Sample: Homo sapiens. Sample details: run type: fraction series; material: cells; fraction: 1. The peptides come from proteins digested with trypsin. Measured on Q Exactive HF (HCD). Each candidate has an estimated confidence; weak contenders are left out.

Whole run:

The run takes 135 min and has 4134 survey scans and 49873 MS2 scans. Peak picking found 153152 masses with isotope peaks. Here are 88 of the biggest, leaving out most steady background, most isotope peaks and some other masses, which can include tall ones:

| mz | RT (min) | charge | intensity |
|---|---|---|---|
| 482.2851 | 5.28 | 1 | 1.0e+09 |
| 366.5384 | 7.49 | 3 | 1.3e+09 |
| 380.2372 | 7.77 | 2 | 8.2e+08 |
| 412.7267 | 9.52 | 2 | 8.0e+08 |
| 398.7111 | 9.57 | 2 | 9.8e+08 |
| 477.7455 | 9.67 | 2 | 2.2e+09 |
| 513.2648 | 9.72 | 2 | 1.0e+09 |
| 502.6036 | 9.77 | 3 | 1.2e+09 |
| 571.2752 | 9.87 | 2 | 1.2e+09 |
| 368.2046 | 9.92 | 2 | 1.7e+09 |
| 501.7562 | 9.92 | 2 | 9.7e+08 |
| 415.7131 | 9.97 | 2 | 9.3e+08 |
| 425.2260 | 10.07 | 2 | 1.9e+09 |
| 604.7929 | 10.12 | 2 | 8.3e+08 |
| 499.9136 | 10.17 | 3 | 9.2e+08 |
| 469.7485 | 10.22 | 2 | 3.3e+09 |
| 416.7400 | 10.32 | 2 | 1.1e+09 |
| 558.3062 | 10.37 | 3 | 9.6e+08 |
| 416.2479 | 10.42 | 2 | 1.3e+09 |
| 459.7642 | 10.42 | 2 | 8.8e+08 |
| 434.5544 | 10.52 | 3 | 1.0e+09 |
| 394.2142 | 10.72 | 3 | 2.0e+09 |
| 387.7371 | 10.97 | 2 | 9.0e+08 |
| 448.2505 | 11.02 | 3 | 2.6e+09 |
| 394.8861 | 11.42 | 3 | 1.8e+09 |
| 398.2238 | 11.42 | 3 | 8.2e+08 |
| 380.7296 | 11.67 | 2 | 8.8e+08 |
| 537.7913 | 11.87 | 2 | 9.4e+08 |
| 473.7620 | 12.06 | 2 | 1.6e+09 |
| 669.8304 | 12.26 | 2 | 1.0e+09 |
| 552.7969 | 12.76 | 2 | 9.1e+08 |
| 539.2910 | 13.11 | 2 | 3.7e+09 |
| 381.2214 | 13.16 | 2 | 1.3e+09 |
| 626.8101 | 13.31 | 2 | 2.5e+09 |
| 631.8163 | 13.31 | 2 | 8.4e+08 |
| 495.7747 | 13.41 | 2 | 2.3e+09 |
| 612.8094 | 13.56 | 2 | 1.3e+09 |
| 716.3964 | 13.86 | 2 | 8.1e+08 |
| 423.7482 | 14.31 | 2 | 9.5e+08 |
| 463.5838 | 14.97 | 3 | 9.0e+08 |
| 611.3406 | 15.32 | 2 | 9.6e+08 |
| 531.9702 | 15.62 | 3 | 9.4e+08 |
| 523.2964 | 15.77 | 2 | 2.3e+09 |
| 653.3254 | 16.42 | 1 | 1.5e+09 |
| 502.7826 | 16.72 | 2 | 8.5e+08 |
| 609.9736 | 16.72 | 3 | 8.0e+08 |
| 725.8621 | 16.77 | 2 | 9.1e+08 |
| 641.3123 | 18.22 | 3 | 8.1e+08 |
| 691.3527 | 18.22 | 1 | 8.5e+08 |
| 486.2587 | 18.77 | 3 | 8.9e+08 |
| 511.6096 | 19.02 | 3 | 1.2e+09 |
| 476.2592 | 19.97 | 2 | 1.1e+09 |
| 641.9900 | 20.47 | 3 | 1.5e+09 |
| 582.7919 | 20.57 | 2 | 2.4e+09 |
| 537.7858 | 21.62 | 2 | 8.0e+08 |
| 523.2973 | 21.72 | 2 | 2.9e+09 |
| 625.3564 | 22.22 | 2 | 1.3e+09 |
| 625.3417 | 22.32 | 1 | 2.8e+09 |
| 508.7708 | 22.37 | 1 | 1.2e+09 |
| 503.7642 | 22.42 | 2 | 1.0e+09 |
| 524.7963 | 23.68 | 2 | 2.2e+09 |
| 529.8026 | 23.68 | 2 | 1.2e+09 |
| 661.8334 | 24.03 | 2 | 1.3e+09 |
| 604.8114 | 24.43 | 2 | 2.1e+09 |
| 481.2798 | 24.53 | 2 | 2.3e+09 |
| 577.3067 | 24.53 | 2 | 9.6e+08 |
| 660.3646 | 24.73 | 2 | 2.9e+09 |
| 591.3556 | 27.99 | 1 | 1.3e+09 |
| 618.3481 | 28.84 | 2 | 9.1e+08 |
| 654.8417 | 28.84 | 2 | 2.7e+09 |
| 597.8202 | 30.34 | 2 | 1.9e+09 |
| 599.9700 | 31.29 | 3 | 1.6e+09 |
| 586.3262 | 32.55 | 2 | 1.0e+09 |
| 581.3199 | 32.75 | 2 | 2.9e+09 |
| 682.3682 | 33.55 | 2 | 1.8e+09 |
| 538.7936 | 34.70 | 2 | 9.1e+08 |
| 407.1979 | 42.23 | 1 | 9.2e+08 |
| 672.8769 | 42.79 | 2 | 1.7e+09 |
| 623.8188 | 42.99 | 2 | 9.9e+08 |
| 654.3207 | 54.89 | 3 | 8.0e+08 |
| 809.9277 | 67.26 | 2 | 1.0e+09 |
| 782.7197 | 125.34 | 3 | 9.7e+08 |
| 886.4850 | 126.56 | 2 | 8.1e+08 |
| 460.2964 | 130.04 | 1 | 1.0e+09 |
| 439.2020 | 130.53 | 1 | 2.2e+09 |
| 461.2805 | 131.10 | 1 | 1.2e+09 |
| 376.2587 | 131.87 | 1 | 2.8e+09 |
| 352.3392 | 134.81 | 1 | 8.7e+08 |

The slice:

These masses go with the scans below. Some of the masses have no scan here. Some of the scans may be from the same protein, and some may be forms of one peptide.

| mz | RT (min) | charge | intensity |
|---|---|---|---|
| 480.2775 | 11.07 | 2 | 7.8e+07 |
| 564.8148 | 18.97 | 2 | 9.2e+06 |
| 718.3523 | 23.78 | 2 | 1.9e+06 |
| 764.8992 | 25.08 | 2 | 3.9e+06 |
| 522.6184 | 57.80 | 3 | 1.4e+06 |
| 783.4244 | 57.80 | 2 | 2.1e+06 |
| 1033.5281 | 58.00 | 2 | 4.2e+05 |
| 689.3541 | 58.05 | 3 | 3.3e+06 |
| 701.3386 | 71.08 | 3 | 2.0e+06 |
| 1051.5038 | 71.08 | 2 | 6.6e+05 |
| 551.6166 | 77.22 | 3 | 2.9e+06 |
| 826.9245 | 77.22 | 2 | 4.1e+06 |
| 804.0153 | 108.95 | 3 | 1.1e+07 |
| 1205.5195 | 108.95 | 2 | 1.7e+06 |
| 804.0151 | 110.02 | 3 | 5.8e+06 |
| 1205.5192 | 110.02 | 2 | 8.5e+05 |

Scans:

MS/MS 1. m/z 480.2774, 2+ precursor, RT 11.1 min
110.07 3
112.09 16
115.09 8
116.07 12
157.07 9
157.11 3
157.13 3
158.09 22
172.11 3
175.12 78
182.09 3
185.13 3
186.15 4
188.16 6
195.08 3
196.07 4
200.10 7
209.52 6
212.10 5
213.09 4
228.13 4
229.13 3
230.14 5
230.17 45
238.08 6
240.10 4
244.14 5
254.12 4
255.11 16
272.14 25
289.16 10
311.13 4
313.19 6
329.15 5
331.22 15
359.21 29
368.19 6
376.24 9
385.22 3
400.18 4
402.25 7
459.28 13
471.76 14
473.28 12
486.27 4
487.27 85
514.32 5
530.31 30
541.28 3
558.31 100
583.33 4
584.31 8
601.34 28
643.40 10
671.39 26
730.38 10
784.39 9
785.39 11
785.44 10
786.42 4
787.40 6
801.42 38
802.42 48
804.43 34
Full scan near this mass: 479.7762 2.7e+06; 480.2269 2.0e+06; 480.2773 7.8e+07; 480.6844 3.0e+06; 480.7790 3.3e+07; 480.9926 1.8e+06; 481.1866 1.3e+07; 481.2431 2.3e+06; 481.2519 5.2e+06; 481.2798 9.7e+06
Fragment assignments:
* 175.12 = y1 +R
* 289.16 = y2 +N
* 402.25 = y3 +L
* 601.34 = y6 +AAG
* 359.21 = b1 +[TMT6plex]-E
* 558.31 = b4 +AAG
* 671.39 = b5 +L
* 785.44 = b6 +N
* 157.11 = y1-18
* 158.09 = y1-17
* 272.14 = y2-17
* 385.22 = y3-17
* 584.31 = y6-17
* 331.22 = a1
* 530.31 = a4
* 643.40 = a5
* 471.76 = prec-17(2+)
* 200.10 = int AAG
* 228.13 = int LN
* 313.19 = int AAGL
* 112.09 = imm. R-17
* 230.17 = whole tag
Proposed peptides:
1. [TMT6plex]-EAAGLNR, 55%
2. [TMT6plex]-EAAGNLR, 10%
3. anything else, 35%

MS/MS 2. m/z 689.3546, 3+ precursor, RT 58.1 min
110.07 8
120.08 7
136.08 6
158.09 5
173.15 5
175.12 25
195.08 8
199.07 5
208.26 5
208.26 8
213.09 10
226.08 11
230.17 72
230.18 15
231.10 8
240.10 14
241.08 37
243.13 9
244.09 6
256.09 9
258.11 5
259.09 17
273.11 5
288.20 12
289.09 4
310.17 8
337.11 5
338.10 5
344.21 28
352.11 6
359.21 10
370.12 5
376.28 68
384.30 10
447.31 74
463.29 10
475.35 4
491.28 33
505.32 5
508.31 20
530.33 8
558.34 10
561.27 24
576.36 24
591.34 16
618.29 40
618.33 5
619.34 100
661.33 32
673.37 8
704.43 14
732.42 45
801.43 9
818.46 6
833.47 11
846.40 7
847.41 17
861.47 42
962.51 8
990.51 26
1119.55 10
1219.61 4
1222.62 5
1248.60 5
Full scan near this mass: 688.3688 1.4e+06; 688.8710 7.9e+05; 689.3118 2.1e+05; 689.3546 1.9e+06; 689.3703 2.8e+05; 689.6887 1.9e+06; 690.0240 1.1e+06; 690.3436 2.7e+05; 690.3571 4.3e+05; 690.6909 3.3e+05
Fragment assignments:
* 376.28 = y1 +K[TMT6plex]
* 447.31 = y2 +A
* 576.36 = y3 +E
* 818.46 = y5 +QN
* 344.21 = b1 +[TMT6plex]-N
* 491.28 = b2 +F
* 619.34 = b3 +Q
* 732.42 = b4 +L
* 861.47 = b5 +E
* 990.51 = b6 +E
* 1119.55 = b7 +E
* 1248.60 = b8 +E
* 558.34 = y3-18
* 673.37 = y4-17
* 801.43 = y5-17
* 463.29 = a2
* 591.34 = a3
* 704.43 = a4
* 833.47 = a5
* 962.51 = a6
* 226.08 = int NE-18
* 231.10 = int EE-28
* 240.10 = int EQ-18
* 241.08 = int EE-18
* 243.13 = int LE
* 244.09 = int NE
* 258.11 = int EQ
* 259.09 = int EE
* 120.08 = imm. F
* 230.17 = whole tag
Proposed peptides:
1. [TMT6plex]-NFQLEEEEQNEAK[TMT6plex], 99%

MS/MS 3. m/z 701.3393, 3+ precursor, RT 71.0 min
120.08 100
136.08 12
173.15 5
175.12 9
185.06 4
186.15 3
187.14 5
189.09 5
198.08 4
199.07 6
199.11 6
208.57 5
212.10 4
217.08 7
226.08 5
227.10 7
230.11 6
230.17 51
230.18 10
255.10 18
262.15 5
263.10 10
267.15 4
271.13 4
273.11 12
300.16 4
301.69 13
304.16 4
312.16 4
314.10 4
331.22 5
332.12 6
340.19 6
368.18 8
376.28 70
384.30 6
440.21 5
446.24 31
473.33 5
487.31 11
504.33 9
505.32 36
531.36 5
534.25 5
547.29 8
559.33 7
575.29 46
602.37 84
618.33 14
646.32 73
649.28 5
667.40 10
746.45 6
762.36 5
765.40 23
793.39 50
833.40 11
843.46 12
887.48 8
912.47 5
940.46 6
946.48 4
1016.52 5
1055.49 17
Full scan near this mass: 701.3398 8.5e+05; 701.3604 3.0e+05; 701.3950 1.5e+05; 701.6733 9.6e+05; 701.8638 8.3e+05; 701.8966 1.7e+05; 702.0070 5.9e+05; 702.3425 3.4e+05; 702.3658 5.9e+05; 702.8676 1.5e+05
Fragment assignments:
* 376.28 = y1 +K[TMT6plex]
* 505.32 = y2 +E
* 602.37 = y3 +P
* 301.69 = y3(2+)
* 331.22 = b1 +[TMT6plex]-T
* 446.24 = b2 +D
* 575.29 = b3 +E
* 646.32 = b4 +A
* 793.39 = b5 +F
* 940.46 = b6 +F
* 1055.49 = b7 +D
* 487.31 = y2-18
* 547.29 = a3
* 618.33 = a4
* 765.40 = a5
* 912.47 = a6
* 189.09 = int SE-28
* 199.07 = int SE-18
* 199.11 = int PE-28
* 217.08 = int SE
* 227.10 = int PE
* 263.10 = int FD
* 120.08 = imm. F
* 230.17 = whole tag
Proposed peptides:
1. [TMT6plex]-TDEAFFDSENDPEK[TMT6plex], 99%

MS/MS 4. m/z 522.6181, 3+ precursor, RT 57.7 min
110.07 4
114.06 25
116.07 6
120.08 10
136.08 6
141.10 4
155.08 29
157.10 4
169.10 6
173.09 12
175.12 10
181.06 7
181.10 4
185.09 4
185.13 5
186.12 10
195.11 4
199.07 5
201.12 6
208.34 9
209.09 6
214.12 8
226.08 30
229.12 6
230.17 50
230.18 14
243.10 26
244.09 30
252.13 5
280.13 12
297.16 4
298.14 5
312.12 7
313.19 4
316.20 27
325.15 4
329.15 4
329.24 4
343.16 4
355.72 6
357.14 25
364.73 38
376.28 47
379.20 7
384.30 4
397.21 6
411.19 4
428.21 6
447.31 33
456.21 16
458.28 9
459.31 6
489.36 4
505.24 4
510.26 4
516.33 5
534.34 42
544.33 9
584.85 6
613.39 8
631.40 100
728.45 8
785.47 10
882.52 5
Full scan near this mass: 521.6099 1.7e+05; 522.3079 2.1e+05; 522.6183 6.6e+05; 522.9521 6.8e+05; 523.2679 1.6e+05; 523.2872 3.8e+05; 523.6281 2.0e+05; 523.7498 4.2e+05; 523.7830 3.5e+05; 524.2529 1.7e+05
Fragment assignments:
* 376.28 = y1 +K[TMT6plex]
* 447.31 = y2 +A
* 534.34 = y3 +S
* 631.40 = y4 +P
* 316.20 = y4(2+)
* 728.45 = y5 +P
* 364.73 = y5(2+)
* 785.47 = y6 +G
* 882.52 = y7 +P
* 114.06 = b1 +[Acetyl]-A
* 243.10 = b2 +E
* 357.14 = b3 +N
* 456.21 = b4 +V
* 516.33 = y3-18
* 613.39 = y4-18
* 355.72 = y5-18(2+)
* 329.15 = a3
* 428.21 = a4
* 155.08 = int PG
* 157.10 = int PS-28
* 185.09 = int PS
* 186.12 = int NV-28
* 195.11 = int PP
* 201.12 = int VE-28
* 214.12 = int NV
* 226.08 = int EN-18
* 229.12 = int VE
* 244.09 = int EN
* 252.13 = int PGP
* 313.19 = int NVV
* 325.15 = int ENV-18
* 343.16 = int ENV
* 230.17 = whole tag
Proposed peptides:
1. [Acetyl]-AENVVEPGPPSAK[TMT6plex], 99%

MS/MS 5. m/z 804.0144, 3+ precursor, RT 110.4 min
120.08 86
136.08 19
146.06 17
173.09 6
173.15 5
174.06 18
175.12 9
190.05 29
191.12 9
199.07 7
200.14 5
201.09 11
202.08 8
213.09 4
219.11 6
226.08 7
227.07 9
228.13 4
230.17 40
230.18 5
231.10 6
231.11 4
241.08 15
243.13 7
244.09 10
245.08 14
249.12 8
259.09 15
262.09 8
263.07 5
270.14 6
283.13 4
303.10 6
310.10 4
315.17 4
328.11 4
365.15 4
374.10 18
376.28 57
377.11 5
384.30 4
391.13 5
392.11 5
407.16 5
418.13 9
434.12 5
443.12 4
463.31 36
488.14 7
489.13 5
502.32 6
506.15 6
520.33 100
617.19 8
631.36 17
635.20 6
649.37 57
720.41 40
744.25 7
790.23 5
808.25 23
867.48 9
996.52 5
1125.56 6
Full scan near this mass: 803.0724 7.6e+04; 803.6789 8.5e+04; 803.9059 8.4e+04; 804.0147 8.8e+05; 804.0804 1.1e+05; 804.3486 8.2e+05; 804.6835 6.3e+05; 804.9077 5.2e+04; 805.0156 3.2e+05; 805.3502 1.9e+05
Fragment assignments:
* 376.28 = y1 +K[TMT6plex]
* 463.31 = y2 +S
* 520.33 = y3 +G
* 649.37 = y4 +E
* 720.41 = y5 +A
* 867.48 = y6 +F
* 996.52 = y7 +E
* 1125.56 = y8 +E
* 174.06 = b1 +[Acetyl]-M
* 303.10 = b2 +E
* 418.13 = b3 +D
* 808.25 = b6 +M[Oxidation]NE
* 502.32 = y3-18
* 631.36 = y4-18
* 744.25 = b6-64
* 790.23 = b6-18
* 146.06 = a1
* 173.09 = int AE-28
* 191.12 = int FA-28
* 200.14 = int NI-28
* 201.09 = int AE
* 202.08 = int SN
* 219.11 = int FA
* 226.08 = int NE-18
* 227.07 = int ED-18
* 228.13 = int NI
* 231.10 = int EE-28
* 241.08 = int EE-18
* 243.13 = int IE
* 244.09 = int NE
* 245.08 = int ED
* 259.09 = int EE
* 262.09 = int M[Oxidation]N
* 263.07 = int DM[Oxidation]
* 315.17 = int SNI
* 365.15 = int YSN
* 374.10 = int EDM[Oxidation]-18
* 377.11 = int DM[Oxidation]N
* 391.13 = int M[Oxidation]NE
* 392.11 = int EDM[Oxidation]
* 407.16 = int NEY
* 506.15 = int EDM[Oxidation]N
* 120.08 = imm. F
* 136.08 = imm. Y
* 230.17 = whole tag
Proposed peptides:
1. [Acetyl]-MEDM[Oxidation]NEYSNIEEFAEGSK[TMT6plex], 90%
2. [Acetyl]-M[Oxidation]EDMNEYSNIEEFAEGSK[TMT6plex], 10%

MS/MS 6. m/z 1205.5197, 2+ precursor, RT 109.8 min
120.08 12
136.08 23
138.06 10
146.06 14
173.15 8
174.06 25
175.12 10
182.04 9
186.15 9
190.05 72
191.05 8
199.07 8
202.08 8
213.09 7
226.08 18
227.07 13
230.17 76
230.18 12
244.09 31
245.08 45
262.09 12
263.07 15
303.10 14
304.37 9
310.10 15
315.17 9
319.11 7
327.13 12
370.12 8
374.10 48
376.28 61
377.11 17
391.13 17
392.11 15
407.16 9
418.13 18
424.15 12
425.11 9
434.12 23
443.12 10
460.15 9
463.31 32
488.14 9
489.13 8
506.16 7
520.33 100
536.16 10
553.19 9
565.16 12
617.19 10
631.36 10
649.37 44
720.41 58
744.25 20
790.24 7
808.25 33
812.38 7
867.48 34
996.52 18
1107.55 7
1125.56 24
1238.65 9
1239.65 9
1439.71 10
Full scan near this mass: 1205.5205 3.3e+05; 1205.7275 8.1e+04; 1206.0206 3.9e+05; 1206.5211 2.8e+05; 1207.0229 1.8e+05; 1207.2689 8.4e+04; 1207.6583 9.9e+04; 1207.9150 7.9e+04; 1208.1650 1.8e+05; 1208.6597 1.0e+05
The same neutral mass as scan 5, in a different charge state. Shared peaks include scan 5's y1, y2, y3, y4, y5, y6, y7 and y8.
Fragment assignments:
* 376.28 = y1 +K[TMT6plex]
* 463.31 = y2 +S
* 520.33 = y3 +G
* 649.37 = y4 +E
* 720.41 = y5 +A
* 867.48 = y6 +F
* 996.52 = y7 +E
* 1125.56 = y8 +E
* 1238.65 = y9 +I
* 1439.71 = y11 +SN
* 174.06 = b1 +[Acetyl]-M
* 303.10 = b2 +E
* 418.13 = b3 +D
* 565.16 = b4 +M[Oxidation]
* 808.25 = b6 +NE
* 631.36 = y4-18
* 1107.55 = y8-18
* 744.25 = b6-64
* 790.24 = b6-18
* 146.06 = a1
* 202.08 = int SN
* 226.08 = int NE-18
* 227.07 = int ED-18
* 244.09 = int NE
* 245.08 = int ED
* 262.09 = int M[Oxidation]N
* 263.07 = int DM[Oxidation]
* 315.17 = int SNI
* 374.10 = int EDM[Oxidation]-18
* 377.11 = int DM[Oxidation]N
* 391.13 = int M[Oxidation]NE
* 392.11 = int EDM[Oxidation]
* 407.16 = int NEY
* 506.16 = int EDM[Oxidation]N
* 120.08 = imm. F
* 136.08 = imm. Y
* 230.17 = whole tag
* 1239.65 = y9 isotope
Proposed peptides:
1. [Acetyl]-MEDM[Oxidation]NEYSNIEEFAEGSK[TMT6plex], 95%

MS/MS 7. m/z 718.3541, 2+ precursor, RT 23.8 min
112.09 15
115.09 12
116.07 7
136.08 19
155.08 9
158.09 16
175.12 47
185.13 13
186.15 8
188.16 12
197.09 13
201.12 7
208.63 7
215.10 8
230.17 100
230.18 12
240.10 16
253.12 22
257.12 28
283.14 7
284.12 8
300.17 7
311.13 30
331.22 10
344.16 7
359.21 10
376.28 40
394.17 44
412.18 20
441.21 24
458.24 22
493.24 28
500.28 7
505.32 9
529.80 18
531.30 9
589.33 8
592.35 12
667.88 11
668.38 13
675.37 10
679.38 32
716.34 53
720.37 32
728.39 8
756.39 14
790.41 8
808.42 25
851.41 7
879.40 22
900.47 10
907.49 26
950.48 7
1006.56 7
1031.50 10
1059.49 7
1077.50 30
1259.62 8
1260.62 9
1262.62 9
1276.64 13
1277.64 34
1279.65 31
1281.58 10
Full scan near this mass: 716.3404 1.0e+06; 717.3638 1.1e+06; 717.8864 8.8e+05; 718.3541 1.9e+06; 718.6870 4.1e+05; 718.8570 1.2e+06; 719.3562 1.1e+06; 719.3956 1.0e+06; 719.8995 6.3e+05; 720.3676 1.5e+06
Fragment assignments:
* 175.12 = y1 +R
* 458.24 = y4 +PGE
* 720.37 = y6 +YV
* 1077.50 = y9 +NQD
* 359.21 = b1 +[TMT6plex]-E
* 716.34 = b4 +NQD
* 879.40 = b5 +Y
* 158.09 = y1-17
* 344.16 = y3-17
* 441.21 = y4-17
* 1059.49 = y9-18
* 331.22 = a1
* 851.41 = a5
* 284.12 = int PGE
* 112.09 = imm. R-17
* 136.08 = imm. Y
* 230.17 = whole tag
Proposed peptides:
1. [TMT6plex]-ENQDYVPGER, 99%

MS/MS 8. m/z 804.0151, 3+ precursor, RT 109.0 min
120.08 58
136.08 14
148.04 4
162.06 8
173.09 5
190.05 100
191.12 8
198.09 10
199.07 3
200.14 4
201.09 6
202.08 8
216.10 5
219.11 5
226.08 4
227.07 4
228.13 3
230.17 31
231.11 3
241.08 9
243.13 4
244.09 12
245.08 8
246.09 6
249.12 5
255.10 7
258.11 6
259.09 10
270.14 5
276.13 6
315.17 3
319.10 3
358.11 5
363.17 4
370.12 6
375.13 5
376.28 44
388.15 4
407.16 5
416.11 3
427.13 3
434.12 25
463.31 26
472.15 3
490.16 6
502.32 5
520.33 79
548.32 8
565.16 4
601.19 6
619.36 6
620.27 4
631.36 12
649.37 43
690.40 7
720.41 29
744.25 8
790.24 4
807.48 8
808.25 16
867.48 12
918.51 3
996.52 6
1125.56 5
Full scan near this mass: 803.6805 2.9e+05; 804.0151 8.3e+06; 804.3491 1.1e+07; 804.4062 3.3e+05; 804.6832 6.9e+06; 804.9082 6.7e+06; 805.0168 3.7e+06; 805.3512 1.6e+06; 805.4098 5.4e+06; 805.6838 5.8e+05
The same neutral mass as scan 6, in a different charge state. A modification may sit on another residue here, which would move the fragments between the two sites. Recurring here: scan 6's y1, y2, y3, y4, y5, y6, y7 and y8.
Fragment assignments:
* 376.28 = y1 +K[TMT6plex]
* 463.31 = y2 +S
* 520.33 = y3 +G
* 649.37 = y4 +E
* 720.41 = y5 +A
* 867.48 = y6 +F
* 996.52 = y7 +E
* 1125.56 = y8 +E
* 190.05 = b1 +[Acetyl]-M[Oxidation]
* 319.10 = b2 +E
* 434.12 = b3 +D
* 565.16 = b4 +M
* 808.25 = b6 +NE
* 502.32 = y3-18
* 631.36 = y4-18
* 255.10 = b2-64
* 370.12 = b3-64
* 416.11 = b3-18
* 744.25 = b6-64
* 790.24 = b6-18
* 162.06 = a1
* 173.09 = int AE-28
* 191.12 = int FA-28
* 200.14 = int NI-28
* 201.09 = int AE
* 202.08 = int SN
* 216.10 = int NE-28
* 219.11 = int FA
* 226.08 = int NE-18
* 227.07 = int ED-18
* 228.13 = int NI
* 241.08 = int EE-18
* 243.13 = int IE
* 244.09 = int NE
* 245.08 = int ED
* 246.09 = int MN
* 258.11 = int AEG
* 259.09 = int EE
* 315.17 = int SNI
* 375.13 = int MNE
* 407.16 = int NEY
* 490.16 = int EDMN
* 120.08 = imm. F
* 136.08 = imm. Y
* 230.17 = whole tag
Proposed peptides:
1. [Acetyl]-M[Oxidation]EDMNEYSNIEEFAEGSK[TMT6plex], 99%

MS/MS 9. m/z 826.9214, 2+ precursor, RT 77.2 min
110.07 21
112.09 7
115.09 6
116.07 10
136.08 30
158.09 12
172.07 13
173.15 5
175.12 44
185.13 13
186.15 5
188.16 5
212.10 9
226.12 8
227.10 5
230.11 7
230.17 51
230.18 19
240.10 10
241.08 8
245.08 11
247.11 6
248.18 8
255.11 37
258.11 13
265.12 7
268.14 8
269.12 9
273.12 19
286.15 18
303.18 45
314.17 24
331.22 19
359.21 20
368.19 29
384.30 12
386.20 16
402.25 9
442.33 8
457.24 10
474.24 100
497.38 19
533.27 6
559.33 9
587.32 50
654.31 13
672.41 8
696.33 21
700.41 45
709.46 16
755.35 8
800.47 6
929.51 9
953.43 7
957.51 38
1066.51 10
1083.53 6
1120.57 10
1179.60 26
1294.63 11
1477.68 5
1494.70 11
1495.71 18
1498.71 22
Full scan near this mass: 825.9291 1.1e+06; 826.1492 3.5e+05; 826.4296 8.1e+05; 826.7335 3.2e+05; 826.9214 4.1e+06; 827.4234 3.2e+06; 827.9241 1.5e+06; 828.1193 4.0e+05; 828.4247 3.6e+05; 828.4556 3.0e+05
Fragment assignments:
* 175.12 = y1 +R
* 303.18 = y2 +Q
* 533.27 = y4 +TE
* 696.33 = y5 +Y
* 953.43 = y7 +QE
* 1066.51 = y8 +L
* 1179.60 = y9 +L
* 1294.63 = y10 +D
* 359.21 = b1 +[TMT6plex]-E
* 474.24 = b2 +D
* 587.32 = b3 +L
* 700.41 = b4 +L
* 957.51 = b6 +QE
* 1120.57 = b7 +Y
* 158.09 = y1-17
* 286.15 = y2-17
* 331.22 = a1
* 559.33 = a3
* 672.41 = a4
* 929.51 = a6
* 230.11 = int QE-28
* 240.10 = int QE-18
* 247.11 = int YT-18
* 258.11 = int QE
* 265.12 = int YT
* 112.09 = imm. R-17
* 136.08 = imm. Y
* 230.17 = whole tag
Proposed peptides:
1. [TMT6plex]-EDLLQEYTEQR, 99%

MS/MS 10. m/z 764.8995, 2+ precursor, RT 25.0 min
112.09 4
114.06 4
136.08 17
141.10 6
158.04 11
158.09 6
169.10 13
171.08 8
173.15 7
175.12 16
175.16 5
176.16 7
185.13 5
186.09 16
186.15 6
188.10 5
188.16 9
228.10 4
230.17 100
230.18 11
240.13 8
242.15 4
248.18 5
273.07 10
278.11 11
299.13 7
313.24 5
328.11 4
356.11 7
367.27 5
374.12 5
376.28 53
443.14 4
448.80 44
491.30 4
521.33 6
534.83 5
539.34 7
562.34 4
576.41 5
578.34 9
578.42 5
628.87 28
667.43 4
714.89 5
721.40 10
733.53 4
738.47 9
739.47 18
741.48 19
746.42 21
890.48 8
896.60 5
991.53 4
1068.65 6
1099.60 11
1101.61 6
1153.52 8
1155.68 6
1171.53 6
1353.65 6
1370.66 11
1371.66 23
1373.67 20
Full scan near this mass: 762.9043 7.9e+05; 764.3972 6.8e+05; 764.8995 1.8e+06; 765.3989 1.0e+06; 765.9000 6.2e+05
Fragment assignments:
* 376.28 = y1 +K[TMT6plex]
* 491.30 = y2 +D
* 562.34 = y3 +A
* 746.42 = y5 +PS
* 890.48 = y7 +GS
* 991.53 = y8 +T
* 114.06 = b1 +[Acetyl]-A
* 171.08 = b2 +G
* 299.13 = b3 +Q
* 1153.52 = b13
* 230.17 = whole tag
Proposed peptides:
1. [Acetyl]-AGQPAATGSPSADK[TMT6plex], 90%

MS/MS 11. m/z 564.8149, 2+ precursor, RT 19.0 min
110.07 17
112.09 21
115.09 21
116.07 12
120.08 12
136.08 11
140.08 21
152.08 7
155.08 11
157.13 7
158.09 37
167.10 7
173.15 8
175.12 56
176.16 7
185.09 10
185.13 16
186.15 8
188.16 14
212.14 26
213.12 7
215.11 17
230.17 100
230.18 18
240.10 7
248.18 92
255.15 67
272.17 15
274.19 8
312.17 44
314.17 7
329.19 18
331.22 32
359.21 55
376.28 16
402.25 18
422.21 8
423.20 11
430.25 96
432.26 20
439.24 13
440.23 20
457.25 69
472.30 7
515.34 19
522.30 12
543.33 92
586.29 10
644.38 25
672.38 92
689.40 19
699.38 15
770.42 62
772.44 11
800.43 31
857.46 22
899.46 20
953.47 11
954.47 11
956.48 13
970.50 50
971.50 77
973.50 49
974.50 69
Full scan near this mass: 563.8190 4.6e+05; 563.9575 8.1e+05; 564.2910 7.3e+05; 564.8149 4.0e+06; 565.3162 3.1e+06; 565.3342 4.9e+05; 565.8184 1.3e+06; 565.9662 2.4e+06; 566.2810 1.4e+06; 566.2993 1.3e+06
Fragment assignments:
* 175.12 = y1 +R
* 272.17 = y2 +P
* 329.19 = y3 +G
* 457.25 = y4 +Q
* 586.29 = y5 +E
* 699.38 = y6 +L
* 770.42 = y7 +A
* 359.21 = b1 +[TMT6plex]-E
* 430.25 = b2 +A
* 543.33 = b3 +L
* 672.38 = b4 +E
* 800.43 = b5 +Q
* 857.46 = b6 +G
* 158.09 = y1-17
* 255.15 = y2-17
* 312.17 = y3-17
* 439.24 = y4-18
* 440.23 = y4-17
* 331.22 = a1
* 402.25 = a2
* 515.34 = a3
* 644.38 = a4
* 772.44 = a5
* 155.08 = int GP
* 157.13 = int AL-28
* 185.13 = int AL
* 314.17 = int ALE
* 112.09 = imm. R-17
* 230.17 = whole tag
Proposed peptides:
1. [TMT6plex]-EALEQGPR, 99%

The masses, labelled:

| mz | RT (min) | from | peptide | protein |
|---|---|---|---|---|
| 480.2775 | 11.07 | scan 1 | [TMT6plex]-EAAGLNR (uncertain) | - |
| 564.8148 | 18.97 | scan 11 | [TMT6plex]-EALEQGPR | GHDC |
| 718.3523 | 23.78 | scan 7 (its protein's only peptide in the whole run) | [TMT6plex]-ENQDYVPGER | PLXNB1 (rests on one peptide) |
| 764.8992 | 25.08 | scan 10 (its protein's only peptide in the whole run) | [Acetyl]-AGQPAATGSPSADK[TMT6plex] | C3orf33 (rests on one peptide) |
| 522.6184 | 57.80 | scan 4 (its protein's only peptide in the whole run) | [Acetyl]-AENVVEPGPPSAK[TMT6plex] | EP300 (rests on one peptide) |
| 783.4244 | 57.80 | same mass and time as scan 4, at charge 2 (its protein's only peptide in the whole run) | [Acetyl]-AENVVEPGPPSAK[TMT6plex] | EP300 (rests on one peptide) |
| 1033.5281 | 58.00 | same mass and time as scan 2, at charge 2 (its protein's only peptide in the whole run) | [TMT6plex]-NFQLEEEEQNEAK[TMT6plex] | NUB1 (rests on one peptide) |
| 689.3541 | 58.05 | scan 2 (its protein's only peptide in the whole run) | [TMT6plex]-NFQLEEEEQNEAK[TMT6plex] | NUB1 (rests on one peptide) |
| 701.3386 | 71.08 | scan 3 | [TMT6plex]-TDEAFFDSENDPEK[TMT6plex] | HEATR1 |
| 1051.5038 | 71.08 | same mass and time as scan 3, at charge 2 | [TMT6plex]-TDEAFFDSENDPEK[TMT6plex] | HEATR1 |
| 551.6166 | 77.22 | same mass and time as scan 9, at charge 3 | [TMT6plex]-EDLLQEYTEQR | SVIL |
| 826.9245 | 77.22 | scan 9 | [TMT6plex]-EDLLQEYTEQR | SVIL |
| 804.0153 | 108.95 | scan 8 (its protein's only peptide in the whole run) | [Acetyl]-M[Oxidation]EDMNEYSNIEEFAEGSK[TMT6plex] | HNRNPDL (rests on one peptide) |
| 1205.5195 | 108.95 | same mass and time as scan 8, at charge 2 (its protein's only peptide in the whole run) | [Acetyl]-M[Oxidation]EDMNEYSNIEEFAEGSK[TMT6plex] | HNRNPDL (rests on one peptide) |
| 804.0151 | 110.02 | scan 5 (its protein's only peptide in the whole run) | [Acetyl]-MEDM[Oxidation]NEYSNIEEFAEGSK[TMT6plex] (site uncertain) | HNRNPDL (rests on one peptide) |
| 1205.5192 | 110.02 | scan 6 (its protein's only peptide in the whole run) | [Acetyl]-MEDM[Oxidation]NEYSNIEEFAEGSK[TMT6plex] | HNRNPDL (rests on one peptide) |